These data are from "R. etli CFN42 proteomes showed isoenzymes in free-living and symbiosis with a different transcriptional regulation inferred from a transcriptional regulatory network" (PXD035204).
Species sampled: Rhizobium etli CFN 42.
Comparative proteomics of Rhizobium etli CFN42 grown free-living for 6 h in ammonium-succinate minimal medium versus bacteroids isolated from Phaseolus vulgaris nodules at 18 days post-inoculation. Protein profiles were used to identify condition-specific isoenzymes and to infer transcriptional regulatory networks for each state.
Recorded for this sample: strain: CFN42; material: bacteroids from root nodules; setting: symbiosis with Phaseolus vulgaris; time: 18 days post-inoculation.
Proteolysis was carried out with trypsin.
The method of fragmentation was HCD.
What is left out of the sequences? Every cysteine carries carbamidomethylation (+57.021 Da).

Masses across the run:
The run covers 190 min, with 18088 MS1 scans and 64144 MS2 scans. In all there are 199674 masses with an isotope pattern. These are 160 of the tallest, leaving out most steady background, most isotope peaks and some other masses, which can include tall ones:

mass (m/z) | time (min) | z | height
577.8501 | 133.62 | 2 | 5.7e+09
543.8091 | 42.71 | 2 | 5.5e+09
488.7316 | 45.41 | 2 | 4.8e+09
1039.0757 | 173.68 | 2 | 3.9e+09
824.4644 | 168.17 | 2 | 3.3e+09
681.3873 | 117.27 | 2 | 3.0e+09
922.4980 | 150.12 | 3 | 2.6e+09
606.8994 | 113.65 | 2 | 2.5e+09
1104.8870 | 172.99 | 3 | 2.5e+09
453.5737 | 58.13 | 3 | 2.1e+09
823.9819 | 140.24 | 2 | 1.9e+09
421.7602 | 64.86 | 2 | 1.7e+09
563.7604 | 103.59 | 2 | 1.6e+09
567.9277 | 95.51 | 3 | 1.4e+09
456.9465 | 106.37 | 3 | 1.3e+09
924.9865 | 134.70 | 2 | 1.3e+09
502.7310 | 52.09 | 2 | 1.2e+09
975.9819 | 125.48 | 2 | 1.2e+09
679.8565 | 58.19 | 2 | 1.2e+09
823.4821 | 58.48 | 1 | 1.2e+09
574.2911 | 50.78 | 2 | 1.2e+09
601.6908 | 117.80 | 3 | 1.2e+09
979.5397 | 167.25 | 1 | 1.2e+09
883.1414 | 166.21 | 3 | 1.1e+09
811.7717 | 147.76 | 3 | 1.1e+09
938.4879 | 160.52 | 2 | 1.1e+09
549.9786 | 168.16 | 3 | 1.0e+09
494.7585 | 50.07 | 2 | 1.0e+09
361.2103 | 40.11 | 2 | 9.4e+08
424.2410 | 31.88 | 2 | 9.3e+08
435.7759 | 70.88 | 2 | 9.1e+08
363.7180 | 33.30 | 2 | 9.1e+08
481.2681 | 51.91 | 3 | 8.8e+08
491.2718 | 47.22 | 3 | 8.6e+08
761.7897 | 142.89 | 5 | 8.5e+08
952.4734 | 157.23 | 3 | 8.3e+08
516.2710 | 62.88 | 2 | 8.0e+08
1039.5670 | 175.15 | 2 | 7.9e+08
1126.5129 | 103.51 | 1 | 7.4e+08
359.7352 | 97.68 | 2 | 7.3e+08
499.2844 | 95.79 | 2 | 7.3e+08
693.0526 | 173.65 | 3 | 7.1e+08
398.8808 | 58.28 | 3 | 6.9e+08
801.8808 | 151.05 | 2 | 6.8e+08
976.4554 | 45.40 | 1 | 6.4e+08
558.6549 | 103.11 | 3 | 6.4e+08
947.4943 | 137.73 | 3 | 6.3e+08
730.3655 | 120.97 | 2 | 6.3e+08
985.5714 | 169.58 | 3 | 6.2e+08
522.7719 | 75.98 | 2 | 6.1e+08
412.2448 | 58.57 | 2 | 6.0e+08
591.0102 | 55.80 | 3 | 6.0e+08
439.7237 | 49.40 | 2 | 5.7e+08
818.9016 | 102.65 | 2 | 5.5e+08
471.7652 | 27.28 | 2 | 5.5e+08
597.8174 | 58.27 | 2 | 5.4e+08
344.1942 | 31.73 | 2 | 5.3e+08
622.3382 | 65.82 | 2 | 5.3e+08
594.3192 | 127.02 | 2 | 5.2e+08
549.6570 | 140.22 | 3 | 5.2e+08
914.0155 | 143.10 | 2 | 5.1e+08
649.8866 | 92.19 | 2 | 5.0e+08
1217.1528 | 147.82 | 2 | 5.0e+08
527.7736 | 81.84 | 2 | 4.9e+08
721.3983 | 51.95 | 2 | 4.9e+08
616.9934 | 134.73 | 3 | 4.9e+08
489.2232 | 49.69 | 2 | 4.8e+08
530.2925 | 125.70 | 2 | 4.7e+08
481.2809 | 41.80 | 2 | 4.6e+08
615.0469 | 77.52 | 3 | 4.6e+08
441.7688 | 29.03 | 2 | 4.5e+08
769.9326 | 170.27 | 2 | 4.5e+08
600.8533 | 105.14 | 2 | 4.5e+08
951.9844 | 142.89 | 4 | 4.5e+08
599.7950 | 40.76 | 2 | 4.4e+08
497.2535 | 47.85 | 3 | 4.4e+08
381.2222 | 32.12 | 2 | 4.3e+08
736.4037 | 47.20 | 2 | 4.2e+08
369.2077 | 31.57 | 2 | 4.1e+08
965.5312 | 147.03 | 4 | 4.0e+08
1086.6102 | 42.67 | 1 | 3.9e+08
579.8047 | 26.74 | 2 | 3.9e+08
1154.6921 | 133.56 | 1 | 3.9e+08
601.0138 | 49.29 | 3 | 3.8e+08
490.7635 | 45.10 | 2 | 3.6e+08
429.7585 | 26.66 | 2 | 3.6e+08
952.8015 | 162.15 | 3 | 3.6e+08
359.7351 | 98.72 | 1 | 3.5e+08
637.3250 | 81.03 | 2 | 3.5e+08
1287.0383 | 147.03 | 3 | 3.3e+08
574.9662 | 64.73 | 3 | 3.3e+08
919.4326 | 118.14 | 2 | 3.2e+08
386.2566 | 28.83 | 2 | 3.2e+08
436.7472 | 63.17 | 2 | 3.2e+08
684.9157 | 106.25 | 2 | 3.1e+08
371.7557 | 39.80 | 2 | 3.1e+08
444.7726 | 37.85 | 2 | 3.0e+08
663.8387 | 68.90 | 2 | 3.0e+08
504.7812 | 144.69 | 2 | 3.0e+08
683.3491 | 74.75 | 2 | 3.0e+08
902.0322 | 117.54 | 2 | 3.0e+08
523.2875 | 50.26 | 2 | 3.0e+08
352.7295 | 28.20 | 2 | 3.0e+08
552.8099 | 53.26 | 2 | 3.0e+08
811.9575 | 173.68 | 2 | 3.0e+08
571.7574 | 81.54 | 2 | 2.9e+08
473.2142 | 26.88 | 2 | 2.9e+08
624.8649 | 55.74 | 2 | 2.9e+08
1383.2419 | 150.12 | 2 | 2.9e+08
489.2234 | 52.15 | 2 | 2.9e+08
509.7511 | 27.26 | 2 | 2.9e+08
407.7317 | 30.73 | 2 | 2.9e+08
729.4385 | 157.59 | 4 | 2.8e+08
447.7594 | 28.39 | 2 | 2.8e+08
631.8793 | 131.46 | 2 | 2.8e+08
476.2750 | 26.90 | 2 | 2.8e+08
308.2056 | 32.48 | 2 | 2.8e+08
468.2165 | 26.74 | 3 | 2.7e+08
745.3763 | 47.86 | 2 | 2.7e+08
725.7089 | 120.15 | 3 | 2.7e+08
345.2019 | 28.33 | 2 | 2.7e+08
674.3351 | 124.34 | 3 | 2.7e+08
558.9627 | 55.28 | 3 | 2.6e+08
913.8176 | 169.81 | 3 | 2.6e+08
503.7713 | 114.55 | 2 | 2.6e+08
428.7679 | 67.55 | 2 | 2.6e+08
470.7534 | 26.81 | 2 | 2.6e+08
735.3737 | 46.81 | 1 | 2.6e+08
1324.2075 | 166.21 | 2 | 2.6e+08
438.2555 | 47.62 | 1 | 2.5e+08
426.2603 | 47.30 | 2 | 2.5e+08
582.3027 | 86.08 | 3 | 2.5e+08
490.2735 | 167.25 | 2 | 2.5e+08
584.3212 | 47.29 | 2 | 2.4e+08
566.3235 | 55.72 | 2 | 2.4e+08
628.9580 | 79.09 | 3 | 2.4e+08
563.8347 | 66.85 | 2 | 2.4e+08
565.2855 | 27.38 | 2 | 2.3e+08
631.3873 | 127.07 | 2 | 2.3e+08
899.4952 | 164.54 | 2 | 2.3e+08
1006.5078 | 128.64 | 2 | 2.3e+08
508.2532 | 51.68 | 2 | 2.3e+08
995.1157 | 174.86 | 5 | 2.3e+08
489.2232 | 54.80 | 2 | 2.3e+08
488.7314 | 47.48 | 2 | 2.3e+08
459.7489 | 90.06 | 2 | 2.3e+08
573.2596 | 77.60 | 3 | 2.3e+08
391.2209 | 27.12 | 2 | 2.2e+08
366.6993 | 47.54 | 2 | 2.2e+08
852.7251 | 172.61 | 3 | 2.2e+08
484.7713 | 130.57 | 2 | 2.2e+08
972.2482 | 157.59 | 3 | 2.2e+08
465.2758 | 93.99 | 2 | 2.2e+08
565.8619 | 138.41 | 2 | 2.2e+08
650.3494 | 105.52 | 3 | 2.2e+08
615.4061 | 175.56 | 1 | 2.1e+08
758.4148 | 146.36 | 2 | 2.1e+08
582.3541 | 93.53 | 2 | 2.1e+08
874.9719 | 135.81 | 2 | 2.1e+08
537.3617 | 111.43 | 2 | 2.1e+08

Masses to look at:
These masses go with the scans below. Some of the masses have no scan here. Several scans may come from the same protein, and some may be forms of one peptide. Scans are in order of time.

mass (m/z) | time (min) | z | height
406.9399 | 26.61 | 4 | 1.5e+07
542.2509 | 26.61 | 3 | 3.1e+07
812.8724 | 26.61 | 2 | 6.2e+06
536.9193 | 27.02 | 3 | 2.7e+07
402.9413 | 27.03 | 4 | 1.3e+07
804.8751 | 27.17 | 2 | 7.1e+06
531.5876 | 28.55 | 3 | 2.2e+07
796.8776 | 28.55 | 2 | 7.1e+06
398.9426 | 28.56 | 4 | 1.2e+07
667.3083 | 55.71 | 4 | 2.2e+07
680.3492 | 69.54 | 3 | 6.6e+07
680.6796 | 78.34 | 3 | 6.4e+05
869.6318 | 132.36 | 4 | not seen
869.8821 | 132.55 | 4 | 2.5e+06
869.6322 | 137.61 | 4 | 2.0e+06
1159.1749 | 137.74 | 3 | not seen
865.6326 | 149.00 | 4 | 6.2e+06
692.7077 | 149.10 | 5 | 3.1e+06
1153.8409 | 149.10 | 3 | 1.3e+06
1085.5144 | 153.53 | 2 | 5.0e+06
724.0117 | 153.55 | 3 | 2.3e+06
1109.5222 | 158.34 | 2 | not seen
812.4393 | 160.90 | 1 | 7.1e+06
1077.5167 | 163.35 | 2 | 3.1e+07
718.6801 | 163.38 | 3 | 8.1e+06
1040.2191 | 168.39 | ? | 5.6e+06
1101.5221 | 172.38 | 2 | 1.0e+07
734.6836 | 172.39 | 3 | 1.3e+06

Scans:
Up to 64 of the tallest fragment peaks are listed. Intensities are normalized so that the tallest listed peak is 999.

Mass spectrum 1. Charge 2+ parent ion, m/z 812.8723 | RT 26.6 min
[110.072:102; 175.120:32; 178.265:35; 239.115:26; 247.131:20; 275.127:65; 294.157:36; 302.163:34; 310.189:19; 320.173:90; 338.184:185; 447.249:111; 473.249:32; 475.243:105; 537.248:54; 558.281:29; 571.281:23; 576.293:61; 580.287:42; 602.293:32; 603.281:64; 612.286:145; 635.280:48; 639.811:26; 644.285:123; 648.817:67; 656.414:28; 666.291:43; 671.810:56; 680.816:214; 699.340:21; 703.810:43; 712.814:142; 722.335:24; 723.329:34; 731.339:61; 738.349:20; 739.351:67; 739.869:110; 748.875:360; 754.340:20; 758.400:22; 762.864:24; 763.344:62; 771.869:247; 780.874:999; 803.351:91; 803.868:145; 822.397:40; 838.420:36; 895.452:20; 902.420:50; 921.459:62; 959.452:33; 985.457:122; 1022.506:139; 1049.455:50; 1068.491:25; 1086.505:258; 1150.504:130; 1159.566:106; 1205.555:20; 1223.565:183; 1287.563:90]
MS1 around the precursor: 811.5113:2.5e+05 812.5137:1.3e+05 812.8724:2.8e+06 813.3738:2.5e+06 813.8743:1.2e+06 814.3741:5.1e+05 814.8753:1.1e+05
ID: VTHHTM[+15.9949]VHEQM[+15.9949]SR
Match confidence: firm
Peak labels: 110.072 [imm H] | 175.120 [y1] | 310.189 [a3] | 320.173 [b3-H2O] | 338.184 [b3] | 447.249 [a4] | 473.249 [y4-CH4SO] | 475.243 [b4] | 537.248 [y4] | 558.281 [b5-H2O] | 576.293 [b5] | 602.293 [y5-CH4SO] | 612.286 [y10-CH4SO++] | 635.280 [y10-H2O++] | 644.285 [y10++] | 666.291 [y5] | 680.816 [y11-CH4SO++] | 703.810 [y11-H2O++] | 712.814 [y11++] | 723.329 [b6] | 731.339 [y12-CH4SO++] | 739.351 [y6-CH4SO] | 754.340 [y12-H2O++] | 758.400 [b7-CH4SO] | 763.344 [y12++] | 780.874 [prec-CH4SO++] | 803.351 [y6] | 803.868 [prec-H2O++] | 822.397 [b7] | 838.420 [y7-CH4SO] | 895.452 [b8-CH4SO] | 902.420 [y7] | 959.452 [b8] | 985.457 [y8-CH4SO] | 1049.455 [y8] | 1086.505 [y9-CH4SO] | 1150.504 [y9] | 1223.565 [y10-CH4SO] | 1287.563 [y10]

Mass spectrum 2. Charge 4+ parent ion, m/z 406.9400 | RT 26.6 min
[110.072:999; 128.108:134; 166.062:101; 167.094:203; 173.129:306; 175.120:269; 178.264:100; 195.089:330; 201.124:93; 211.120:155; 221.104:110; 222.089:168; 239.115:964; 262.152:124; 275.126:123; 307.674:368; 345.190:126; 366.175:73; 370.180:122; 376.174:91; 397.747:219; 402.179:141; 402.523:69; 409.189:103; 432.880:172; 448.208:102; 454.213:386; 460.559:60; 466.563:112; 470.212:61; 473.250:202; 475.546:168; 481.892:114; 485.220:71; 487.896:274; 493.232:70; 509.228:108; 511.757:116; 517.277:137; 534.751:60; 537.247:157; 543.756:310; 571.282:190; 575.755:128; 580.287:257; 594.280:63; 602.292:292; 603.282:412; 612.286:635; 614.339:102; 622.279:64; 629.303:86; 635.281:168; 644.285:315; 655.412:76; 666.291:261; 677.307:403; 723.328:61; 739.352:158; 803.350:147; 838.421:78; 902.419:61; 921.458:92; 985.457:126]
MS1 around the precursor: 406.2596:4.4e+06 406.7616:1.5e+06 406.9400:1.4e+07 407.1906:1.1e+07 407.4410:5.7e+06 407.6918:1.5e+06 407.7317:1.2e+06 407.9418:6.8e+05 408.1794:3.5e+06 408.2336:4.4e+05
The same neutral mass as scan 1, at another charge and at about the same time. Shared peaks include scan 1's b6, y1, y4, y5, y6, y7 and y10++.
ID: VTHHTM[+15.9949]VHEQM[+15.9949]SR
Match confidence: firm
Peak labels: 110.072 [imm H] | 173.129 [a2] | 175.120 [y1] | 201.124 [b2] | 262.152 [y2] | 345.190 [y3-CH4SO] | 370.180 [y6-CH4SO++] | 376.174 [THH internal] | 402.179 [y6++] | 409.189 [y3] | 473.250 [y4-CH4SO] | 475.546 [y11+++] | 485.220 [HTM[+15.9949]V internal] | 509.228 [y12+++] | 537.247 [y4] | 543.756 [y9-CH4SO++] | 575.755 [y9++] | 602.292 [y5-CH4SO] | 612.286 [y10-CH4SO++] | 635.281 [y10-H2O++] | 644.285 [y10++] | 666.291 [y5] | 723.328 [b6] | 739.352 [y6-CH4SO] | 803.350 [y6] | 838.421 [y7-CH4SO] | 902.419 [y7] | 985.457 [y8-CH4SO]

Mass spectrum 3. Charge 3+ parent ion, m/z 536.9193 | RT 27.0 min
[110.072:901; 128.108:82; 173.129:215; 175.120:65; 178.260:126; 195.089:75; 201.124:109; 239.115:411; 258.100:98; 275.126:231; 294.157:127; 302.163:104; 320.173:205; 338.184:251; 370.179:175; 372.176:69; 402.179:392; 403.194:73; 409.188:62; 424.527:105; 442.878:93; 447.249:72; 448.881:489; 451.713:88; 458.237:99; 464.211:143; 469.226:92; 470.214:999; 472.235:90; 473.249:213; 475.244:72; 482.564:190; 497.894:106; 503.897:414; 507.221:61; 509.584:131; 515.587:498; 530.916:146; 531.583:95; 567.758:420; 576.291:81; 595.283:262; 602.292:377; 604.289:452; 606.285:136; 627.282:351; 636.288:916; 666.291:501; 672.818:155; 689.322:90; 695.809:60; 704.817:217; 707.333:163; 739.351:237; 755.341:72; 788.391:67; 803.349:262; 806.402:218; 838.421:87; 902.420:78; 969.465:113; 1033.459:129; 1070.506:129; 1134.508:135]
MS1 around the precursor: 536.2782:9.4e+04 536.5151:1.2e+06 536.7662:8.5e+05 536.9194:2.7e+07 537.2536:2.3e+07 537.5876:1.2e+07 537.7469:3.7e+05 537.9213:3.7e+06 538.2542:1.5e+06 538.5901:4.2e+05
Against scan 1, this peptide measures about 15.99 Da lighter. Shared peaks include that scan's b3, b4, b5, y1, y5, y6 and y7. Moved by the same mass, divided by the ion's charge: scan 1's b6 to 707.333, b7 to 806.402, y8 to 1033.459, y9 to 1134.508, y10++ to 636.288.
ID: VTHHTMVHEQM[+15.9949]SR
Match confidence: firm
Peak labels: 110.072 [imm H] | 173.129 [a2] | 175.120 [y1] | 201.124 [b2] | 239.115 [TH internal] | 275.126 [HH internal] | 320.173 [b3-H2O] | 338.184 [b3] | 370.179 [y6-CH4SO++] | 402.179 [y6++] | 409.188 [y3] | 424.527 [y10+++] | 447.249 [a4] | 451.713 [y7++] | 469.226 [HTMV internal] | 470.214 [y11+++] | 472.235 [b8++] | 473.249 [y4-CH4SO] | 475.244 [b4] | 503.897 [y12+++] | 515.587 [prec-CH4SO+++] | 530.916 [prec-H2O+++] | 567.758 [y9++] | 576.291 [b5] | 602.292 [y5-CH4SO] | 604.289 [y10-CH4SO++] | 627.282 [y10-H2O++] | 636.288 [y10++] | 666.291 [y5] | 672.818 [y11-CH4SO++] | 689.322 [b6-H2O] | 695.809 [y11-H2O++] | 704.817 [y11++] | 707.333 [b6] | 739.351 [y6-CH4SO] | 755.341 [y12++] | 788.391 [b7-H2O] | 803.349 [y6] | 806.402 [b7] | 838.421 [y7-CH4SO] | 902.420 [y7] | 969.465 [y8-CH4SO] | 1033.459 [y8] | 1070.506 [y9-CH4SO] | 1134.508 [y9]

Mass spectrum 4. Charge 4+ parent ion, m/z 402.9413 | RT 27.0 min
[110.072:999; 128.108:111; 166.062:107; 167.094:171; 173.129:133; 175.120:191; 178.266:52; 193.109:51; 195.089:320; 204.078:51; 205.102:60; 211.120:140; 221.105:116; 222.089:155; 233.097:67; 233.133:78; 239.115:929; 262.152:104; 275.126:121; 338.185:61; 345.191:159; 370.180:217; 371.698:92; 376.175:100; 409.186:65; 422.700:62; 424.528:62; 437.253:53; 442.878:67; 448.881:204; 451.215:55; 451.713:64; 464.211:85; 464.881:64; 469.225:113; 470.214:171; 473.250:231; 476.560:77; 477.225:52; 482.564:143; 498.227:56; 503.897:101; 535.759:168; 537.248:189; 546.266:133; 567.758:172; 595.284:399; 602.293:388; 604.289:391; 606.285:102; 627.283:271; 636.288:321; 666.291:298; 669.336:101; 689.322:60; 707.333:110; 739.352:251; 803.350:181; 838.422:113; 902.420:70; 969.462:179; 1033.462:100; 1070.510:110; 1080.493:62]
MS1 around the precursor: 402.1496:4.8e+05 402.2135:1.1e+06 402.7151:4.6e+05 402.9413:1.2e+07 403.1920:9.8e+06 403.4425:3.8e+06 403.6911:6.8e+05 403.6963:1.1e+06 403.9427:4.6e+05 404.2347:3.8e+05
Same neutral mass as scan 3, at another charge and at about the same time. Recurring here: scan 3's y7, y7++, y8, y9++, y10++, y10+++, y11+++ and y12+++.
ID: VTHHTMVHEQM[+15.9949]SR
Match confidence: firm
Peak labels: 110.072 [imm H] | 173.129 [a2] | 175.120 [y1] | 262.152 [y2] | 338.185 [b3] | 345.191 [y3-CH4SO] | 376.175 [THH internal] | 409.186 [y3] | 424.528 [y10+++] | 451.713 [y7++] | 469.225 [HTMV internal] | 470.214 [y11+++] | 473.250 [y4-CH4SO] | 477.225 [THHT internal] | 503.897 [y12+++] | 535.759 [y9-CH4SO++] | 537.248 [y4] | 567.758 [y9++] | 602.293 [y5-CH4SO] | 604.289 [y10-CH4SO++] | 627.283 [y10-H2O++] | 636.288 [y10++] | 666.291 [y5] | 689.322 [b6-H2O] | 707.333 [b6] | 739.352 [y6-CH4SO] | 803.350 [y6] | 838.422 [y7-CH4SO] | 902.420 [y7] | 969.462 [y8-CH4SO] | 1033.462 [y8] | 1070.510 [y9-CH4SO]

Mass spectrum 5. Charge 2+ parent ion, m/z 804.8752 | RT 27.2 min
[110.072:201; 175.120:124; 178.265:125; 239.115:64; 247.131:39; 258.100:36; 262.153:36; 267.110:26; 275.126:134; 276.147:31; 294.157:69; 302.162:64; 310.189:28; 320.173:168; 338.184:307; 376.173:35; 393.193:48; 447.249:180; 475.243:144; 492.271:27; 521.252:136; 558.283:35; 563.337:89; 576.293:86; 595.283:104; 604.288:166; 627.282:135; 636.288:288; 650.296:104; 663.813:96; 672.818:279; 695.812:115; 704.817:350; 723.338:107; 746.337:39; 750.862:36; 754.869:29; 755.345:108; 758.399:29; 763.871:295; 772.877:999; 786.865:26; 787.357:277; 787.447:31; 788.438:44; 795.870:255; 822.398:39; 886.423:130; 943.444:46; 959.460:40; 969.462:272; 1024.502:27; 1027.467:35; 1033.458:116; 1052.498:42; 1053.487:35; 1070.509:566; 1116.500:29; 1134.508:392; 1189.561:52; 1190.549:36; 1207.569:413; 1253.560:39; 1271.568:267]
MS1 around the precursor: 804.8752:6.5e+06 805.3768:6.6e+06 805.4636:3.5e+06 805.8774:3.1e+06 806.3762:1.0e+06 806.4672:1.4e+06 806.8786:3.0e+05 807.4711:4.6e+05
Same neutral mass as scan 3, in a different charge state and at about the same time. A modification may sit on another residue here, which would move the fragments between the two sites. Recurring here: scan 3's b4, b5, y1, y8, y9, y10++, y11++ and y12++.
ID: VTHHTM[+15.9949]VHEQMSR
Match confidence: firm
Peak labels: 110.072 [imm H] | 175.120 [y1] | 239.115 [TH internal] | 247.131 [HH-CO internal] | 262.153 [y2] | 267.110 [HE internal] | 275.126 [HH internal] | 310.189 [a3] | 320.173 [b3-H2O] | 338.184 [b3] | 376.173 [THH internal] | 393.193 [y3] | 447.249 [a4] | 475.243 [b4] | 521.252 [y4] | 558.283 [b5-H2O] | 576.293 [b5] | 604.288 [y10-CH4SO++] | 627.282 [y10-H2O++] | 636.288 [y10++] | 650.296 [y5] | 672.818 [y11-CH4SO++] | 695.812 [y11-H2O++] | 704.817 [y11++] | 723.338 [y12-CH4SO++] | 746.337 [y12-H2O++] | 755.345 [y12++] | 758.399 [b7-CH4SO] | 772.877 [prec-CH4SO++] | 787.357 [y6] | 795.870 [prec-H2O++] | 822.398 [b7] | 886.423 [y7] | 959.460 [b8] | 969.462 [y8-CH4SO] | 1024.502 [b9-CH4SO] | 1033.458 [y8] | 1070.509 [y9-CH4SO] | 1116.500 [y9-H2O] | 1134.508 [y9] | 1207.569 [y10-CH4SO] | 1253.560 [y10-H2O] | 1271.568 [y10]

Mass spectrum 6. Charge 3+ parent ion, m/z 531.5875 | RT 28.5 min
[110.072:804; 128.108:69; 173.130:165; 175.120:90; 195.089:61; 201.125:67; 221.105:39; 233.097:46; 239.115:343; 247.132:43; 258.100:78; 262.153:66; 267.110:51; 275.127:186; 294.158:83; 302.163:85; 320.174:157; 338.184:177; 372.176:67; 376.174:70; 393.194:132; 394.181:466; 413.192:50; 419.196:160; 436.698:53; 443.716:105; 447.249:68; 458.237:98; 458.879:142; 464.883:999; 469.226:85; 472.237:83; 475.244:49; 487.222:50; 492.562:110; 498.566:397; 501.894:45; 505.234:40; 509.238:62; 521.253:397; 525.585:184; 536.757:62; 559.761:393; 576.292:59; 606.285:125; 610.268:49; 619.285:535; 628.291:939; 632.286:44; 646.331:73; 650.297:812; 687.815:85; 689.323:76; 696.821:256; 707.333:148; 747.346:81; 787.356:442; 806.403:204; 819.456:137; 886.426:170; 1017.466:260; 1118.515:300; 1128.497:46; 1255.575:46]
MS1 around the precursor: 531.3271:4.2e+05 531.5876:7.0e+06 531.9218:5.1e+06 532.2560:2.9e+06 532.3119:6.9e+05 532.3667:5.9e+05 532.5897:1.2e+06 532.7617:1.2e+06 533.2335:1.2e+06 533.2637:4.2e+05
Compared with scan 5, this peptide measures about 16.00 Da lighter. The peaks in common include that scan's b5, y1, y2, y3, y4, y5, y6 and y7. Shifted by that mass, divided by the ion's charge: scan 5's b7 to 806.403, y8 to 1017.466, y9 to 1118.515, y10 to 1255.575, y10++ to 628.291.
ID: VTHHTMVHEQMSR
Match confidence: firm
Peak labels: 110.072 [imm H] | 173.130 [a2] | 175.120 [y1] | 201.125 [b2] | 221.105 [TH-H2O internal] | 233.097 [TM internal] | 239.115 [TH internal] | 247.132 [HH-CO internal] | 262.153 [y2] | 267.110 [HE internal] | 275.127 [HH internal] | 320.174 [b3-H2O] | 338.184 [b3] | 376.174 [THH internal] | 393.194 [y3] | 394.181 [y6++] | 419.196 [y10+++] | 443.716 [y7++] | 447.249 [a4] | 464.883 [y11+++] | 469.226 [HTMV internal] | 472.237 [b8++] | 475.244 [b4] | 498.566 [y12+++] | 509.238 [y8++] | 521.253 [y4] | 525.585 [prec-H2O+++] | 536.757 [b9++] | 559.761 [y9++] | 576.292 [b5] | 619.285 [y10-H2O++] | 628.291 [y10++] | 632.286 [y5-H2O] | 650.297 [y5] | 687.815 [y11-H2O++] | 689.323 [b6-H2O] | 696.821 [y11++] | 707.333 [b6] | 747.346 [y12++] | 787.356 [y6] | 806.403 [b7] | 886.426 [y7] | 1017.466 [y8] | 1118.515 [y9] | 1255.575 [y10]

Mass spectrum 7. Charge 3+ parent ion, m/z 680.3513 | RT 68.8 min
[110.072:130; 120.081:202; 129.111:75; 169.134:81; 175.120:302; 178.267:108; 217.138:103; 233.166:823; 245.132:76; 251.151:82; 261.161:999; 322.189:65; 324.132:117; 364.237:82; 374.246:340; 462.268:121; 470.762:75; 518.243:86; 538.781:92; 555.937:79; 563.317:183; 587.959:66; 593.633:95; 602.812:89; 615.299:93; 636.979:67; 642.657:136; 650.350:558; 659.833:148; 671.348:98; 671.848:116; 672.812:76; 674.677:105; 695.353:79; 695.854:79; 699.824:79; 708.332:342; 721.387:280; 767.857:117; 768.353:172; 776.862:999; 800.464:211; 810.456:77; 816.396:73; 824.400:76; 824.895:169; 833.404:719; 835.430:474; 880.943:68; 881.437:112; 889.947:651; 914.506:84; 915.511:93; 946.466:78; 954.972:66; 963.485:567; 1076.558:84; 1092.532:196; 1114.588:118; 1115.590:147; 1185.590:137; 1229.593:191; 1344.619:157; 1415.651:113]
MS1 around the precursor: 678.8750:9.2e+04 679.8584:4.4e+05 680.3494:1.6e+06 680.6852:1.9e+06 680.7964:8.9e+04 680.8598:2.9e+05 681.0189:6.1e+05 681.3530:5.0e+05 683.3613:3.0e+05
ID: IFILHADHEQNASTSTVR
Match confidence: firm
Peak labels: 110.072 [imm H] | 120.081 [imm F] | 175.120 [y1] | 233.166 [a2] | 251.151 [LH internal] | 261.161 [b2] | 322.189 [LHA internal] | 324.132 [HAD internal] | 364.237 [ILH internal] | 374.246 [b3] | 462.268 [y4] | 538.781 [b9++] | 555.937 [y15+++] | 563.317 [y5] | 593.633 [y16+++] | 602.812 [b10++] | 615.299 [y11++] | 642.657 [y17+++] | 650.350 [y6] | 659.833 [b11++] | 672.812 [y12++] | 674.677 [prec-NH3+++] | 695.353 [b12++] | 695.854 [b12++ isotope] | 699.824 [y13-NH3++] | 708.332 [y13++] | 721.387 [y7] | 767.857 [y14-H2O++] | 768.353 [y14-NH3++] | 776.862 [y14++] | 810.456 [b7] | 824.400 [b15-NH3++] | 824.895 [y15-NH3++] | 833.404 [y15++] | 835.430 [y8] | 880.943 [y16-H2O++] | 881.437 [y16-NH3++] | 889.947 [y16++] | 946.466 [y9-NH3] | 954.972 [y17-NH3++] | 963.485 [y9] | 1076.558 [b9] | 1092.532 [y10] | 1229.593 [y11] | 1344.619 [y12] | 1415.651 [y13]

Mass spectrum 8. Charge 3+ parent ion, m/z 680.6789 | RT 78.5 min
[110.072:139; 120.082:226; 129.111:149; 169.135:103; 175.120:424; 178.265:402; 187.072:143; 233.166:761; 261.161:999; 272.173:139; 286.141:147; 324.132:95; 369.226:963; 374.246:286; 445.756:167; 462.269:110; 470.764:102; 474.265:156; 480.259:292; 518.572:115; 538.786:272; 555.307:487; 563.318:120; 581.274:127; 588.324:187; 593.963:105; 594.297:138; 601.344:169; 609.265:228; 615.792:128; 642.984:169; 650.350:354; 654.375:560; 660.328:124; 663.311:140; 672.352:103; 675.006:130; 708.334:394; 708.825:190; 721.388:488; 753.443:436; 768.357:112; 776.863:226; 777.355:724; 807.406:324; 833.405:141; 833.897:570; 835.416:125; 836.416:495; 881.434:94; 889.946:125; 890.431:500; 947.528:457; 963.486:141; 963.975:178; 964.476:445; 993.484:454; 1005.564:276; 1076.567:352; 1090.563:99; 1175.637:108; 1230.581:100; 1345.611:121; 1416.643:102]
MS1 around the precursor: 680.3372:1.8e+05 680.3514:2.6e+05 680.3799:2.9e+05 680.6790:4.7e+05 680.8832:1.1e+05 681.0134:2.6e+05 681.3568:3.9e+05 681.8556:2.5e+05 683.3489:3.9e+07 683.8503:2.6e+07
Compared with scan 7, this peptide measures about 0.98 Da heavier. Recurring here: that scan's b3, b9, b9++, y1, y4, y5, y6 and y7. Shifted by that mass, divided by the ion's charge: that scan's b11++ to 660.328, y8 to 836.416, y9 to 964.476, y11 to 1230.581, y11++ to 615.792.
ID: IFILHADHEQN[+0.9840]ASTSTVR
Match confidence: firm
Peak labels: 110.072 [imm H] | 120.082 [imm F] | 175.120 [y1] | 187.072 [AD internal] | 233.166 [a2] | 261.161 [b2] | 324.132 [HAD internal] | 374.246 [b3] | 462.269 [y4] | 474.265 [b8++] | 538.786 [b9++] | 563.318 [y5] | 593.963 [y16+++] | 594.297 [b10-NH3++] | 615.792 [y11++] | 642.984 [y17+++] | 650.350 [y6] | 660.328 [b11++] | 675.006 [prec-NH3+++] | 708.825 [y13++] | 721.388 [y7] | 768.357 [y14-H2O++] | 777.355 [y14++] | 833.405 [b15++] | 833.897 [y15++] | 836.416 [y8] | 881.434 [y16-H2O++] | 963.975 [y17++] | 964.476 [y9] | 1076.567 [b9] | 1230.581 [y11] | 1345.611 [y12] | 1416.643 [y13]

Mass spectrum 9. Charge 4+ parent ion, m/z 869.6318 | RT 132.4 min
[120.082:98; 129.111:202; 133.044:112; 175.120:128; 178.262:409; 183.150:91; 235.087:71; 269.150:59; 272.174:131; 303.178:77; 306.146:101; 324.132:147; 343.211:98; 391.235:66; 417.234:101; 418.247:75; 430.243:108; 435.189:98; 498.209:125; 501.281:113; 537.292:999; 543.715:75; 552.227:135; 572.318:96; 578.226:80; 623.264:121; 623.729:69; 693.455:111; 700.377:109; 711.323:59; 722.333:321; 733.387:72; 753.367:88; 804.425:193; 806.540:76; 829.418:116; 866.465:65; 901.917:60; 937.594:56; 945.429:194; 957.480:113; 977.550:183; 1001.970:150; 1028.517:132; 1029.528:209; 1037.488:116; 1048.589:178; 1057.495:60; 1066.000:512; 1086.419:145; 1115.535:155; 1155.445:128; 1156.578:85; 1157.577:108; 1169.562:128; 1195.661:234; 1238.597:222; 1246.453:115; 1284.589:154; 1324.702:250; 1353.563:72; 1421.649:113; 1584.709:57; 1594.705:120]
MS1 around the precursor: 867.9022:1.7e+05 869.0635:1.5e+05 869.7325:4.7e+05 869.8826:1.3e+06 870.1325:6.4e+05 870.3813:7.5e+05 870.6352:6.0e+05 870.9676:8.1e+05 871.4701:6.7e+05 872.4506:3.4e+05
ID: DAHPMAVM[+15.9949]CGCVGALSAFYHDSTDITDPHQR
Match confidence: firm
Peak labels: 120.082 [imm F] | 133.044 [imm C(cam)] | 175.120 [y1] | 269.150 [y4++] | 303.178 [y2] | 306.146 [SAF internal] | 324.132 [b3] | 435.189 [b8++] | 537.292 [y4] | 543.715 [b10++] | 552.227 [b5] | 623.264 [b6] | 623.729 [b11++] | 711.323 [y12++] | 722.333 [b7] | 753.367 [y6] | 901.917 [y15++] | 945.429 [y16++] | 1001.970 [y17++] | 1037.488 [y18++] | 1057.495 [y19-NH3++] | 1066.000 [y19++] | 1086.419 [b10] | 1115.535 [y20++] | 1169.562 [y10] | 1246.453 [b11] | 1284.589 [y11] | 1421.649 [y12] | 1584.709 [y13]

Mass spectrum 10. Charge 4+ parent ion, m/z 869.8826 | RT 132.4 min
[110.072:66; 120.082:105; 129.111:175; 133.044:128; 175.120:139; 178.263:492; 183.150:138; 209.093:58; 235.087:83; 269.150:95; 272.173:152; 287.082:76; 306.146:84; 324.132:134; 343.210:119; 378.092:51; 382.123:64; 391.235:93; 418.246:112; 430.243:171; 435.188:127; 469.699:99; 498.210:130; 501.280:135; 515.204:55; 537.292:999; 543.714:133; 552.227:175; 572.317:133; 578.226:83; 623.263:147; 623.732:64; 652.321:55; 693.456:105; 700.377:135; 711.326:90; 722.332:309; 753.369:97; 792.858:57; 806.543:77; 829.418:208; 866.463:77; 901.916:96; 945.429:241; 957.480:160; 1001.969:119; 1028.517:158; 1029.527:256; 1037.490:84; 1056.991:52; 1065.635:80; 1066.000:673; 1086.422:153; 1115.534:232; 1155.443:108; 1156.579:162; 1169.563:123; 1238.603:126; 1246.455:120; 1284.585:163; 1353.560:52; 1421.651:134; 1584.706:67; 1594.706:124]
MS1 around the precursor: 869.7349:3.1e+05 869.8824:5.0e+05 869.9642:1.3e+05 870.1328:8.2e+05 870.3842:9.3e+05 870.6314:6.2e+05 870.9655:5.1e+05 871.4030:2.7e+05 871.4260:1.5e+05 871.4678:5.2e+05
ID: DAHPMAVM[+15.9949]CGCVGALSAFYHDSTDITDPHQR as its M+1 isotope
Match confidence: firm
Peak labels: 110.072 [imm H] | 120.082 [imm F] | 133.044 [imm C(cam)] | 175.120 [y1] | 269.150 [y4++] | 306.146 [SAF internal] | 324.132 [b3] | 378.092 [CGC internal] | 435.188 [b8++] | 515.204 [b9++] | 537.292 [y4] | 543.714 [b10++] | 552.227 [b5] | 623.263 [b6] | 623.732 [b11++] | 652.321 [y5] | 711.326 [y12++] | 722.332 [b7] | 753.369 [y6] | 792.858 [y13++] | 901.916 [y15++] | 945.429 [y16++] | 1001.969 [y17++] | 1037.490 [y18++] | 1056.991 [y19-H2O++] | 1066.000 [y19++] | 1086.422 [b10] | 1115.534 [y20++] | 1169.563 [y10] | 1246.455 [b11] | 1284.585 [y11] | 1421.651 [y12] | 1584.706 [y13]

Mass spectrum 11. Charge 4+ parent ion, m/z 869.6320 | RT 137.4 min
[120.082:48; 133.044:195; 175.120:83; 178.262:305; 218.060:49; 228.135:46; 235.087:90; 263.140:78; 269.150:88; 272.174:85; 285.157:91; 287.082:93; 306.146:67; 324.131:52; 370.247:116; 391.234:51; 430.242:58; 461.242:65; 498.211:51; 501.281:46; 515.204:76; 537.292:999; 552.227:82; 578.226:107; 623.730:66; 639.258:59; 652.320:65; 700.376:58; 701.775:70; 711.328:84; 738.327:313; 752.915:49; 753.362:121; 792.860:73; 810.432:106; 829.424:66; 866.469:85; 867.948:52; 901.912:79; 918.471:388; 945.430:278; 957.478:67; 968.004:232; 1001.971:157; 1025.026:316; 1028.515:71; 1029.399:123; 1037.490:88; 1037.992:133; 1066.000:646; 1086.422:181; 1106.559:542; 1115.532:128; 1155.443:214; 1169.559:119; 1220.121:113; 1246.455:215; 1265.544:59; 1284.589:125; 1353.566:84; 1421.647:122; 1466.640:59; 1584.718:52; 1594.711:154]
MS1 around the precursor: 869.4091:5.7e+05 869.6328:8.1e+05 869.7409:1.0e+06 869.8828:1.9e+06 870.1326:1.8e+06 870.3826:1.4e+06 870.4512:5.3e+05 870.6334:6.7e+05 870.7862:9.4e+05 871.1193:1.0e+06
Same precursor as scan 9, but 5 min later. A modification may sit on another residue here, which would move the fragments between the two sites. Shared peaks include scan 9's y12++, y13, y15++, y16++, y17++, y18++, y19++ and y20++.
ID: DAHPM[+15.9949]AVMCGCVGALSAFYHDSTDITDPHQR
Match confidence: firm
Peak labels: 120.082 [imm F] | 133.044 [imm C(cam)] | 175.120 [y1] | 218.060 [CG internal] | 228.135 [VGA internal] | 269.150 [y4++] | 306.146 [SAF internal] | 324.131 [b3] | 515.204 [b9++] | 537.292 [y4] | 623.730 [b11++] | 639.258 [b6] | 652.320 [y5] | 701.775 [b13++] | 711.328 [y12++] | 738.327 [b7] | 753.362 [y6] | 792.860 [y13++] | 901.912 [y15++] | 945.430 [y16++] | 1001.971 [y17++] | 1029.399 [b9] | 1037.490 [y18++] | 1037.992 [y18++ isotope] | 1066.000 [y19++] | 1086.422 [b10] | 1115.532 [y20++] | 1169.559 [y10] | 1246.455 [b11] | 1284.589 [y11] | 1421.647 [y12] | 1584.718 [y13]

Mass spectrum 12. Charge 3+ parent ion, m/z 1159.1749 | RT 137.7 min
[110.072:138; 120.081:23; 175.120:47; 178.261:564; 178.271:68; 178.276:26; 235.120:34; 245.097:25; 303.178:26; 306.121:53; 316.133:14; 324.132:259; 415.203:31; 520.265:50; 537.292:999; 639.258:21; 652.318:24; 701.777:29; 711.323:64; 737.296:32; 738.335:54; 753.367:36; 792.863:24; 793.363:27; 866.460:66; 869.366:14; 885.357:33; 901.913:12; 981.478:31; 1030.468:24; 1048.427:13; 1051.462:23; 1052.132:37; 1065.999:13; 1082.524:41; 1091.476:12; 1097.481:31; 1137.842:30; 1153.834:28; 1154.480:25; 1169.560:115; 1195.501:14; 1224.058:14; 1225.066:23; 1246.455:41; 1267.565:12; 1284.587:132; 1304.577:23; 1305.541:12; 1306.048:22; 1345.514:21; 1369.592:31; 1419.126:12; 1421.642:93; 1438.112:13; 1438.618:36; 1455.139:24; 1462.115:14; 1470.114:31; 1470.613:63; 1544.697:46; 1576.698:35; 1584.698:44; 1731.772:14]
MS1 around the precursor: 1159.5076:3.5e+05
Same neutral mass as scan 11, in a different charge state and at about the same time. The peaks in common include scan 11's y10, y11, y12, y12++, y13, y13++, y15++ and y19++.
ID: DAHPM[+15.9949]AVMCGCVGALSAFYHDSTDITDPHQR
Match confidence: firm
Peak labels: 110.072 [imm H] | 120.081 [imm F] | 175.120 [y1] | 235.120 [HP internal] | 245.097 [PM[+15.9949] internal] | 303.178 [y2] | 306.121 [b3-H2O] | 316.133 [PM[+15.9949]A internal] | 324.132 [b3] | 415.203 [PM[+15.9949]AV internal] | 520.265 [y4-NH3] | 537.292 [y4] | 639.258 [b6] | 652.318 [y5] | 701.777 [b13++] | 711.323 [y12++] | 737.296 [b14++] | 738.335 [b7] | 753.367 [y6] | 792.863 [y13++] | 793.363 [y13++ isotope] | 866.460 [y7] | 869.366 [b8] | 901.913 [y15++] | 981.478 [y8] | 1051.462 [y28+++] | 1065.999 [y19++] | 1082.524 [y9] | 1137.842 [prec-CH4SO+++] | 1169.560 [y10] | 1224.058 [y22++] | 1246.455 [b11] | 1267.565 [y11-NH3] | 1284.587 [y11] | 1305.541 [b24++] | 1306.048 [b24++ isotope] | 1345.514 [b12] | 1369.592 [y24++] | 1419.126 [y25++] | 1421.642 [y12] | 1470.114 [b27++] | 1470.613 [b27++ isotope] | 1544.697 [y28-CH4SO++] | 1576.698 [y28++] | 1584.698 [y13] | 1731.772 [y14]

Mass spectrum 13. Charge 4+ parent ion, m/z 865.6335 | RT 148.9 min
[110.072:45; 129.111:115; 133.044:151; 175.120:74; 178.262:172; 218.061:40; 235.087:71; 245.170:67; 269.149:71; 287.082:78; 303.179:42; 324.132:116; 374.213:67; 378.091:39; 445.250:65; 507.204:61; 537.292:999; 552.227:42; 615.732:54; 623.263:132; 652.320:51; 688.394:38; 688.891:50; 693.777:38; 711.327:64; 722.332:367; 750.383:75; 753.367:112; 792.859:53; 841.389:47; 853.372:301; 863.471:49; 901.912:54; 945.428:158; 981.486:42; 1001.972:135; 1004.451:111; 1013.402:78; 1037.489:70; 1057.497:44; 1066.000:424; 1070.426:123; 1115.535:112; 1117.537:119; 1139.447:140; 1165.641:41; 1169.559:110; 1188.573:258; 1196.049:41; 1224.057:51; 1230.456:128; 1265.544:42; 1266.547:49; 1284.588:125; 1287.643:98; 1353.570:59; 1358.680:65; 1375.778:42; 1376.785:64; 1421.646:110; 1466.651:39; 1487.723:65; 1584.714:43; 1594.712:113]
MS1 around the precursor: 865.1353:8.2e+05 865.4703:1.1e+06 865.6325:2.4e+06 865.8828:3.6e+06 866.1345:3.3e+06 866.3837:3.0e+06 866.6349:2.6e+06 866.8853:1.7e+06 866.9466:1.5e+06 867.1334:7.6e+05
Against scan 9, the neutral mass is about 15.99 Da lighter. Recurring here: scan 9's y12++, y13, y15++, y16++, y17++, y18++, y19++ and y20++. Shifted by that mass, divided by the ion's charge: scan 9's b10 to 1070.426, b11 to 1230.456, b11++ to 615.732.
ID: DAHPMAVMCGCVGALSAFYHDSTDITDPHQR
Match confidence: firm
Peak labels: 110.072 [imm H] | 133.044 [imm C(cam)] | 175.120 [y1] | 218.061 [CG internal] | 269.149 [y4++] | 303.179 [y2] | 324.132 [b3] | 378.091 [CGC internal] | 507.204 [b9++] | 537.292 [y4] | 552.227 [b5] | 615.732 [b11++] | 623.263 [b6] | 652.320 [y5] | 693.777 [b13++] | 711.327 [y12++] | 722.332 [b7] | 753.367 [y6] | 792.859 [y13++] | 853.372 [b8] | 901.912 [y15++] | 945.428 [y16++] | 981.486 [y8] | 1001.972 [y17++] | 1013.402 [b9] | 1037.489 [y18++] | 1057.497 [y19-NH3++] | 1066.000 [y19++] | 1070.426 [b10] | 1115.535 [y20++] | 1169.559 [y10] | 1224.057 [y22++] | 1230.456 [b11] | 1284.588 [y11] | 1421.646 [y12] | 1584.714 [y13]

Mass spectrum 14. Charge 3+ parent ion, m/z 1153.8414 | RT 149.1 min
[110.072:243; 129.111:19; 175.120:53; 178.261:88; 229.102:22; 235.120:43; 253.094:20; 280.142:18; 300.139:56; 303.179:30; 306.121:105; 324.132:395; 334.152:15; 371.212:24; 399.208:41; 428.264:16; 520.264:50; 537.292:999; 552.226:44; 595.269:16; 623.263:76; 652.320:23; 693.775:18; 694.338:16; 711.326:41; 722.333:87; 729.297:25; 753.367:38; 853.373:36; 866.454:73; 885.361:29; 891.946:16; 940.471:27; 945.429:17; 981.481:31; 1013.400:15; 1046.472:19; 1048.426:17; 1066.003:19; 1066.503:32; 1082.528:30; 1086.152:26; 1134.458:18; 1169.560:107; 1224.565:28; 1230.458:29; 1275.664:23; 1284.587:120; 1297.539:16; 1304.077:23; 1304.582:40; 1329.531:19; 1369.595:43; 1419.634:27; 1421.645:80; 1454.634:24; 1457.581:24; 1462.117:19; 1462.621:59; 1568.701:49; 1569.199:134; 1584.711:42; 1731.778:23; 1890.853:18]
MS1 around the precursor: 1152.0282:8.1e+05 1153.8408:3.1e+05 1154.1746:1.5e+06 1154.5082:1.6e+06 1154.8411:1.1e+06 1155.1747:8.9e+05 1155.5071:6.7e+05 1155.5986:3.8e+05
The same neutral mass as scan 13, at another charge and at about the same time. Recurring here: that scan's y8, y10, y11, y12, y12++, y13, y16++ and y19++.
ID: DAHPMAVMCGCVGALSAFYHDSTDITDPHQR
Match confidence: firm
Peak labels: 110.072 [imm H] | 175.120 [y1] | 229.102 [PM internal] | 235.120 [HP internal] | 253.094 [HD internal] | 300.139 [PMA internal] | 303.179 [y2] | 306.121 [b3-H2O] | 324.132 [b3] | 399.208 [PMAV internal] | 520.264 [y4-NH3] | 537.292 [y4] | 552.226 [b5] | 595.269 [a6] | 623.263 [b6] | 652.320 [y5] | 693.775 [b13++] | 694.338 [a7] | 711.326 [y12++] | 722.333 [b7] | 729.297 [b14++] | 753.367 [y6] | 853.373 [b8] | 866.454 [y7] | 945.429 [y16++] | 981.481 [y8] | 1013.400 [b9] | 1066.003 [y19++] | 1066.503 [y19++ isotope] | 1082.528 [y9] | 1169.560 [y10] | 1230.458 [b11] | 1284.587 [y11] | 1297.539 [b24++] | 1304.077 [y23++] | 1304.582 [y23++ isotope] | 1329.531 [b12] | 1369.595 [y24++] | 1421.645 [y12] | 1457.581 [b14] | 1462.117 [b27++] | 1462.621 [b27++ isotope] | 1568.701 [y28++] | 1569.199 [y28++ isotope] | 1584.711 [y13] | 1731.778 [y14]

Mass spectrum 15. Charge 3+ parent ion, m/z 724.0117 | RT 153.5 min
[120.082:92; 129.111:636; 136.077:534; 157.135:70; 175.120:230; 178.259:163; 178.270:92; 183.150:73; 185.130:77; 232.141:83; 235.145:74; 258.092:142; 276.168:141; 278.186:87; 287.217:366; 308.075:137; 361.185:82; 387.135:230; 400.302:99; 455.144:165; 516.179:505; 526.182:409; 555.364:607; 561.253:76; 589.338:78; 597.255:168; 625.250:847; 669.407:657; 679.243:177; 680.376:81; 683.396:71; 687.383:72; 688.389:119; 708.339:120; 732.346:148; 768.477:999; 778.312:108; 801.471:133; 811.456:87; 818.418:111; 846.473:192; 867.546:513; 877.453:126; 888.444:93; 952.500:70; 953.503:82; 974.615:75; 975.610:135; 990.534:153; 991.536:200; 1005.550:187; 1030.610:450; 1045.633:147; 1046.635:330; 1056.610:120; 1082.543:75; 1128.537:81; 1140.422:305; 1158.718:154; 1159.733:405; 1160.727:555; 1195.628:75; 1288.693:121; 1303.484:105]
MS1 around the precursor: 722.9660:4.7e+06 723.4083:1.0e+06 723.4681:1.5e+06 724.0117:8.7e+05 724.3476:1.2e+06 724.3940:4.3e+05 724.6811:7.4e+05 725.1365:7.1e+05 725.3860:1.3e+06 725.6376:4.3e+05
ID: M[+15.9949]CFAVPCEEYVVNPVLAR
Match confidence: firm
Peak labels: 120.082 [imm F] | 136.077 [imm Y] | 157.135 [LA-CO internal] | 175.120 [y1] | 185.130 [LA internal] | 258.092 [PC internal] | 278.186 [y5++] | 308.075 [b2] | 387.135 [PCE internal] | 455.144 [b3] | 516.179 [PCEE internal] | 526.182 [b4] | 555.364 [y5] | 561.253 [b5-CH4SO] | 597.255 [a5] | 625.250 [b5] | 669.407 [y6] | 679.243 [PCEEY internal] | 768.477 [y7] | 778.312 [PCEEYV internal] | 867.546 [y8] | 1030.610 [y9] | 1140.422 [b9] | 1288.693 [y11] | 1303.484 [b10]

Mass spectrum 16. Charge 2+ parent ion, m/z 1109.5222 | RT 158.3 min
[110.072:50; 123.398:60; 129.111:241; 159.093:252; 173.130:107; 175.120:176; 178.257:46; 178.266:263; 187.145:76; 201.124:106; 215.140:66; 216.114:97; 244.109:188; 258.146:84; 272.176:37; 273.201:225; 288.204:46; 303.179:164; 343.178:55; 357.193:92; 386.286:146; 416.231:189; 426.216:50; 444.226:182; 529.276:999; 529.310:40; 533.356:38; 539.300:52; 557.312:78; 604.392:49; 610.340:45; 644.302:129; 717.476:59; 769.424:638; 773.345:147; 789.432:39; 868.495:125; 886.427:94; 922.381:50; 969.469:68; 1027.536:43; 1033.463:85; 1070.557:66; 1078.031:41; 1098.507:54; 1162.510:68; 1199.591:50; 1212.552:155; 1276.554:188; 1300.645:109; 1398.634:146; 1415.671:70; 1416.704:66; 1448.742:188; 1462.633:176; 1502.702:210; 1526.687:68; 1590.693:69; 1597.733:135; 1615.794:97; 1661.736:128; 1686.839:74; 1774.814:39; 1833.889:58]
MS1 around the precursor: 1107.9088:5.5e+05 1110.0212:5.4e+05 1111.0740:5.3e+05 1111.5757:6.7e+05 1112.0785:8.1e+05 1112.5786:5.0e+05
ID: TVGWIAQWNEM[+15.9949]IEDPEQR
Match confidence: firm
Peak labels: 159.093 [imm W] | 173.130 [a2] | 175.120 [y1] | 201.124 [b2] | 216.114 [GW-CO internal] | 244.109 [GW internal] | 258.146 [b3] | 303.179 [y2] | 343.178 [VGW internal] | 357.193 [GWI internal] | 416.231 [a4] | 426.216 [b4-H2O] | 444.226 [b4] | 529.276 [y4] | 539.300 [b5-H2O] | 557.312 [b5] | 610.340 [b6-H2O] | 644.302 [y5] | 773.345 [y6] | 886.427 [y7] | 969.469 [y8-CH4SO] | 1033.463 [y8] | 1098.507 [y9-CH4SO] | 1162.510 [y9] | 1212.552 [y10-CH4SO] | 1276.554 [y10] | 1398.634 [y11-CH4SO] | 1462.633 [y11] | 1526.687 [y12-CH4SO] | 1590.693 [y12] | 1597.733 [y13-CH4SO] | 1661.736 [y13] | 1774.814 [y14]

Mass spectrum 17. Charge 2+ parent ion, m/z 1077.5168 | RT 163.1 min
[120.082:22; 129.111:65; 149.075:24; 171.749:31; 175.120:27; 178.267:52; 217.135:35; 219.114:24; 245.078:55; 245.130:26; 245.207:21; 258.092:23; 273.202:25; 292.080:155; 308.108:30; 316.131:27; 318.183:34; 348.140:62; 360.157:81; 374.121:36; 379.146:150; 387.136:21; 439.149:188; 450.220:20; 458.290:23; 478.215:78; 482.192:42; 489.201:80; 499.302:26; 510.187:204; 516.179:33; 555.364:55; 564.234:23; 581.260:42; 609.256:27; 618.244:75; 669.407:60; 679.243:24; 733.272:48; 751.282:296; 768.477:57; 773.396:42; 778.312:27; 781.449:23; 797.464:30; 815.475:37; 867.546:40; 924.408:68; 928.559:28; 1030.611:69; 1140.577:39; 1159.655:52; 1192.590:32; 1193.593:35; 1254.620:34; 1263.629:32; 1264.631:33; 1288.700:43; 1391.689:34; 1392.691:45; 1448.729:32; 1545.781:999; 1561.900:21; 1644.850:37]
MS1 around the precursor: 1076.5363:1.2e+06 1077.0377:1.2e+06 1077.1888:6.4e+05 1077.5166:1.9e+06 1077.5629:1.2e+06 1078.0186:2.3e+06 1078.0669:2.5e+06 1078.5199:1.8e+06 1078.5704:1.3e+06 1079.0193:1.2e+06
Compared with scan 15, the neutral mass is about 15.99 Da lighter. Recurring here: that scan's y1, y5, y6, y7, y8, y9 and y11. Shifted by that mass: that scan's b2 to 292.080, b3 to 439.149, b4 to 510.187, b5 to 609.256.
ID: MCFAVPCEEYVVNPVLAR
Match confidence: firm
Peak labels: 120.082 [imm F] | 175.120 [y1] | 219.114 [FA internal] | 258.092 [PC internal] | 292.080 [b2] | 308.108 [CF internal] | 318.183 [FAV internal] | 379.146 [CFA internal] | 387.136 [PCE internal] | 439.149 [b3] | 478.215 [CFAV internal] | 482.192 [a4] | 510.187 [b4] | 516.179 [PCEE internal] | 555.364 [y5] | 581.260 [a5] | 609.256 [b5] | 669.407 [y6] | 679.243 [PCEEY internal] | 768.477 [y7] | 773.396 [y13++] | 778.312 [PCEEYV internal] | 867.546 [y8] | 1030.611 [y9] | 1159.655 [y10] | 1288.700 [y11] | 1448.729 [y12] | 1545.781 [y13] | 1644.850 [y14]

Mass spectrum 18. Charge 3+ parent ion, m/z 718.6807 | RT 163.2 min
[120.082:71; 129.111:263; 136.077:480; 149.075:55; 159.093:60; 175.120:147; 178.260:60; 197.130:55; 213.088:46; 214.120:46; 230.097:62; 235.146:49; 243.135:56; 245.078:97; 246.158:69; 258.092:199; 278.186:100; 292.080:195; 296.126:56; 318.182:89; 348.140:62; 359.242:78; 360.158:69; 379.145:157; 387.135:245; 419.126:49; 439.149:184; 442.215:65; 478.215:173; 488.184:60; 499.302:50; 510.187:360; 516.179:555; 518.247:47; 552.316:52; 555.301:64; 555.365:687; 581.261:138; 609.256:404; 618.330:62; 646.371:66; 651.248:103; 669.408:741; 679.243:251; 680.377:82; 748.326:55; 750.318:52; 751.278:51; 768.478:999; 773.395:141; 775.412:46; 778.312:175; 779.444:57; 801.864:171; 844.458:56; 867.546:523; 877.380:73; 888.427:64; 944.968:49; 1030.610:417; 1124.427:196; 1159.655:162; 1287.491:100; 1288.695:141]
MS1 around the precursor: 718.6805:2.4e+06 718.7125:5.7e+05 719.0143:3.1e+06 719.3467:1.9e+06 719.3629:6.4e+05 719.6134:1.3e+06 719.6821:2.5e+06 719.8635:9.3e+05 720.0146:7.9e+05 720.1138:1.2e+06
Same neutral mass as scan 17, at another charge and at about the same time. The peaks in common include that scan's y5, y6, y7, y8, y9, y10, y11 and y13++.
ID: MCFAVPCEEYVVNPVLAR
Match confidence: firm
Peak labels: 120.082 [imm F] | 136.077 [imm Y] | 175.120 [y1] | 197.130 [VP internal] | 214.120 [VN internal] | 230.097 [PC-CO internal] | 246.158 [y2] | 258.092 [PC internal] | 278.186 [y5++] | 292.080 [b2] | 318.182 [FAV internal] | 359.242 [y3] | 379.145 [CFA internal] | 387.135 [PCE internal] | 419.126 [CEE internal] | 439.149 [b3] | 478.215 [CFAV internal] | 510.187 [b4] | 516.179 [PCEE internal] | 555.365 [y5] | 581.261 [a5] | 609.256 [b5] | 669.408 [y6] | 679.243 [PCEEY internal] | 768.478 [y7] | 773.395 [y13++] | 778.312 [PCEEYV internal] | 867.546 [y8] | 1030.610 [y9] | 1124.427 [b9] | 1159.655 [y10] | 1287.491 [b10] | 1288.695 [y11]

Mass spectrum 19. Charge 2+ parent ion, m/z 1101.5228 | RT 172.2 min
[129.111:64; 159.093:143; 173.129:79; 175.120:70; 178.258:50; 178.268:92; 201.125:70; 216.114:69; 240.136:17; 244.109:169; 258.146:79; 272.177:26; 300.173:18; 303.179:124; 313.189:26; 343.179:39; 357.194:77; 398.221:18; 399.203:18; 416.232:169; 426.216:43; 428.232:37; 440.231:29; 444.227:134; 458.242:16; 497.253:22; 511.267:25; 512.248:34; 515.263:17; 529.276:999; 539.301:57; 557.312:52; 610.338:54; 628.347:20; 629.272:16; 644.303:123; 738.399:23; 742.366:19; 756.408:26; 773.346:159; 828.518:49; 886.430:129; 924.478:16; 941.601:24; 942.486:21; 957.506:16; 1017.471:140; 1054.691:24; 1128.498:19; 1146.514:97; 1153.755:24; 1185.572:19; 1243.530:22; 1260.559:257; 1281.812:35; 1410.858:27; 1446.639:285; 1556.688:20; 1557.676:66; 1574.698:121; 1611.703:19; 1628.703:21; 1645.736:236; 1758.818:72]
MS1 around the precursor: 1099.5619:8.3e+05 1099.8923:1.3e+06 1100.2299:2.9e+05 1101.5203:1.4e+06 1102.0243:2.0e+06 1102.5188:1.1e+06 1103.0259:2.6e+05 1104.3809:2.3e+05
Relative to scan 16, this peptide measures about 16.00 Da lighter. The peaks in common include scan 16's b4, b5, y1, y2, y4, y5, y6 and y7. Shifted by that mass: that scan's y8 to 1017.471, y9 to 1146.514, y10 to 1260.559, y11 to 1446.639, y12 to 1574.698.
ID: TVGWIAQWNEMIEDPEQR
Match confidence: firm
Peak labels: 159.093 [imm W] | 173.129 [a2] | 175.120 [y1] | 201.125 [b2] | 216.114 [GW-CO internal] | 240.136 [b3-H2O] | 244.109 [GW internal] | 258.146 [b3] | 272.177 [WI-CO internal] | 300.173 [WI internal] | 303.179 [y2] | 313.189 [IAQ internal] | 343.179 [VGW internal] | 357.194 [GWI internal] | 416.232 [a4] | 426.216 [b4-H2O] | 428.232 [GWIA internal] | 444.227 [b4] | 511.267 [y4-H2O] | 512.248 [y4-NH3] | 529.276 [y4] | 539.301 [b5-H2O] | 557.312 [b5] | 610.338 [b6-H2O] | 628.347 [b6] | 644.303 [y5] | 738.399 [b7-H2O] | 756.408 [b7] | 773.346 [y6] | 886.430 [y7] | 924.478 [b8-H2O] | 942.486 [b8] | 1017.471 [y8] | 1128.498 [y9-H2O] | 1146.514 [y9] | 1185.572 [b10] | 1243.530 [y10-NH3] | 1260.559 [y10] | 1446.639 [y11] | 1556.688 [y12-H2O] | 1557.676 [y12-NH3] | 1574.698 [y12] | 1628.703 [y13-NH3] | 1645.736 [y13] | 1758.818 [y14]

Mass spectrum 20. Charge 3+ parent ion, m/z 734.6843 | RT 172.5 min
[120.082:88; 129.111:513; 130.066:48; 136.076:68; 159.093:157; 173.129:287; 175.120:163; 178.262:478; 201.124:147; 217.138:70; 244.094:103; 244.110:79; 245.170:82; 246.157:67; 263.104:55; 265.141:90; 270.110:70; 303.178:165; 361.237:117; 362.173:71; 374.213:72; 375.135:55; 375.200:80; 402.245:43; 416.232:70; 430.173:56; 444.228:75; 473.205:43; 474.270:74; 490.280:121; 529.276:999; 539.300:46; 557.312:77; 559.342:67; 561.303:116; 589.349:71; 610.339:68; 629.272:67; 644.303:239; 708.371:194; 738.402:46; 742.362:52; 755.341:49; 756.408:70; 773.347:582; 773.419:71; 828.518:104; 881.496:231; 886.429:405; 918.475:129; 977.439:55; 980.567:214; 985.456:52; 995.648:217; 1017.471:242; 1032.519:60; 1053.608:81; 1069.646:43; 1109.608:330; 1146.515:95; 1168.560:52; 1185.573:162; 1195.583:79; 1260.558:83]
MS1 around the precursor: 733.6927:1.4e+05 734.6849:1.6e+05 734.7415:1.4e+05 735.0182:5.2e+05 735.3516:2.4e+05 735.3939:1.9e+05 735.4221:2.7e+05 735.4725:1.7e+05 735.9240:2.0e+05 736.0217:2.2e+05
Same neutral mass as scan 19, at another charge and at about the same time. The peaks in common include scan 19's y2, y4, y5, y6, y7, y8, y9 and y10.
ID: TVGWIAQWNEMIEDPEQR
Match confidence: firm
Peak labels: 159.093 [imm W] | 173.129 [a2] | 175.120 [y1] | 201.124 [b2] | 244.094 [NE internal] | 244.110 [GW internal] | 265.141 [y4++] | 303.178 [y2] | 375.135 [NEM internal] | 416.232 [a4] | 430.173 [WNE internal] | 444.228 [b4] | 529.276 [y4] | 539.300 [b5-H2O] | 557.312 [b5] | 610.339 [b6-H2O] | 644.303 [y5] | 738.402 [b7-H2O] | 755.341 [y6-H2O] | 756.408 [b7] | 773.347 [y6] | 886.429 [y7] | 1017.471 [y8] | 1146.515 [y9] | 1185.573 [b10] | 1260.558 [y10]

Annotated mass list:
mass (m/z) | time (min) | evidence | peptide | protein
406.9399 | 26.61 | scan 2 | VTHHTM[+15.9949]VHEQM[+15.9949]SR | gltA
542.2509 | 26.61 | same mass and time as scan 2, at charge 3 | VTHHTM[+15.9949]VHEQM[+15.9949]SR | gltA
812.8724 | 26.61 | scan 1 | VTHHTM[+15.9949]VHEQM[+15.9949]SR | gltA
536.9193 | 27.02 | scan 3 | VTHHTMVHEQM[+15.9949]SR | gltA
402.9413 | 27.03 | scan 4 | VTHHTMVHEQM[+15.9949]SR | gltA
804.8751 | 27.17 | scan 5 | VTHHTM[+15.9949]VHEQMSR | gltA
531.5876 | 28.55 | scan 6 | VTHHTMVHEQMSR | gltA
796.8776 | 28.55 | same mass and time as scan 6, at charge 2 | VTHHTMVHEQMSR | gltA
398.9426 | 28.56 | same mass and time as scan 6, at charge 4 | VTHHTMVHEQMSR | gltA
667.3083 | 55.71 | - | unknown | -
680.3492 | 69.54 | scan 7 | IFILHADHEQNASTSTVR | gltA
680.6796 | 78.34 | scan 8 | IFILHADHEQN[+0.9840]ASTSTVR | gltA
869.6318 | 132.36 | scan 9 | DAHPMAVM[+15.9949]CGCVGALSAFYHDSTDITDPHQR | gltA
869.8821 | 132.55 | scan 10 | DAHPMAVM[+15.9949]CGCVGALSAFYHDSTDITDPHQR as its M+1 isotope | gltA
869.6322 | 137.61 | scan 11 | DAHPM[+15.9949]AVMCGCVGALSAFYHDSTDITDPHQR | gltA
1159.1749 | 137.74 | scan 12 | DAHPM[+15.9949]AVMCGCVGALSAFYHDSTDITDPHQR | gltA
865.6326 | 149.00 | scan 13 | DAHPMAVMCGCVGALSAFYHDSTDITDPHQR | gltA
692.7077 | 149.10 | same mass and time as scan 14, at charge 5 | DAHPMAVMCGCVGALSAFYHDSTDITDPHQR | gltA
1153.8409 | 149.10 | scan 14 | DAHPMAVMCGCVGALSAFYHDSTDITDPHQR | gltA
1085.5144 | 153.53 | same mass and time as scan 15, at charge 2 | M[+15.9949]CFAVPCEEYVVNPVLAR | gltA
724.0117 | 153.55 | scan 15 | M[+15.9949]CFAVPCEEYVVNPVLAR | gltA
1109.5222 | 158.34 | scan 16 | TVGWIAQWNEM[+15.9949]IEDPEQR | gltA
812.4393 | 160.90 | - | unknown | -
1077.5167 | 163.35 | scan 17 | MCFAVPCEEYVVNPVLAR | gltA
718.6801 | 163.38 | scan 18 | MCFAVPCEEYVVNPVLAR | gltA
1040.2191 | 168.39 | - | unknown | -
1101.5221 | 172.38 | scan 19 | TVGWIAQWNEMIEDPEQR | gltA
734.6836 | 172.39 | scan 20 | TVGWIAQWNEMIEDPEQR | gltA

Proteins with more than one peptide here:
- Scans 1, 2, 3, 4, 5, 6, 7, 8, 9, 10, 11, 12, 13, 14, 15, 16, 17, 18, 19 and 20: 5 peptides of Citrate synthase (gltA, Q2K8X4). These scans cover residues 108-120, 128-158, 201-218, 223-240 and 390-407 of its 429 residues.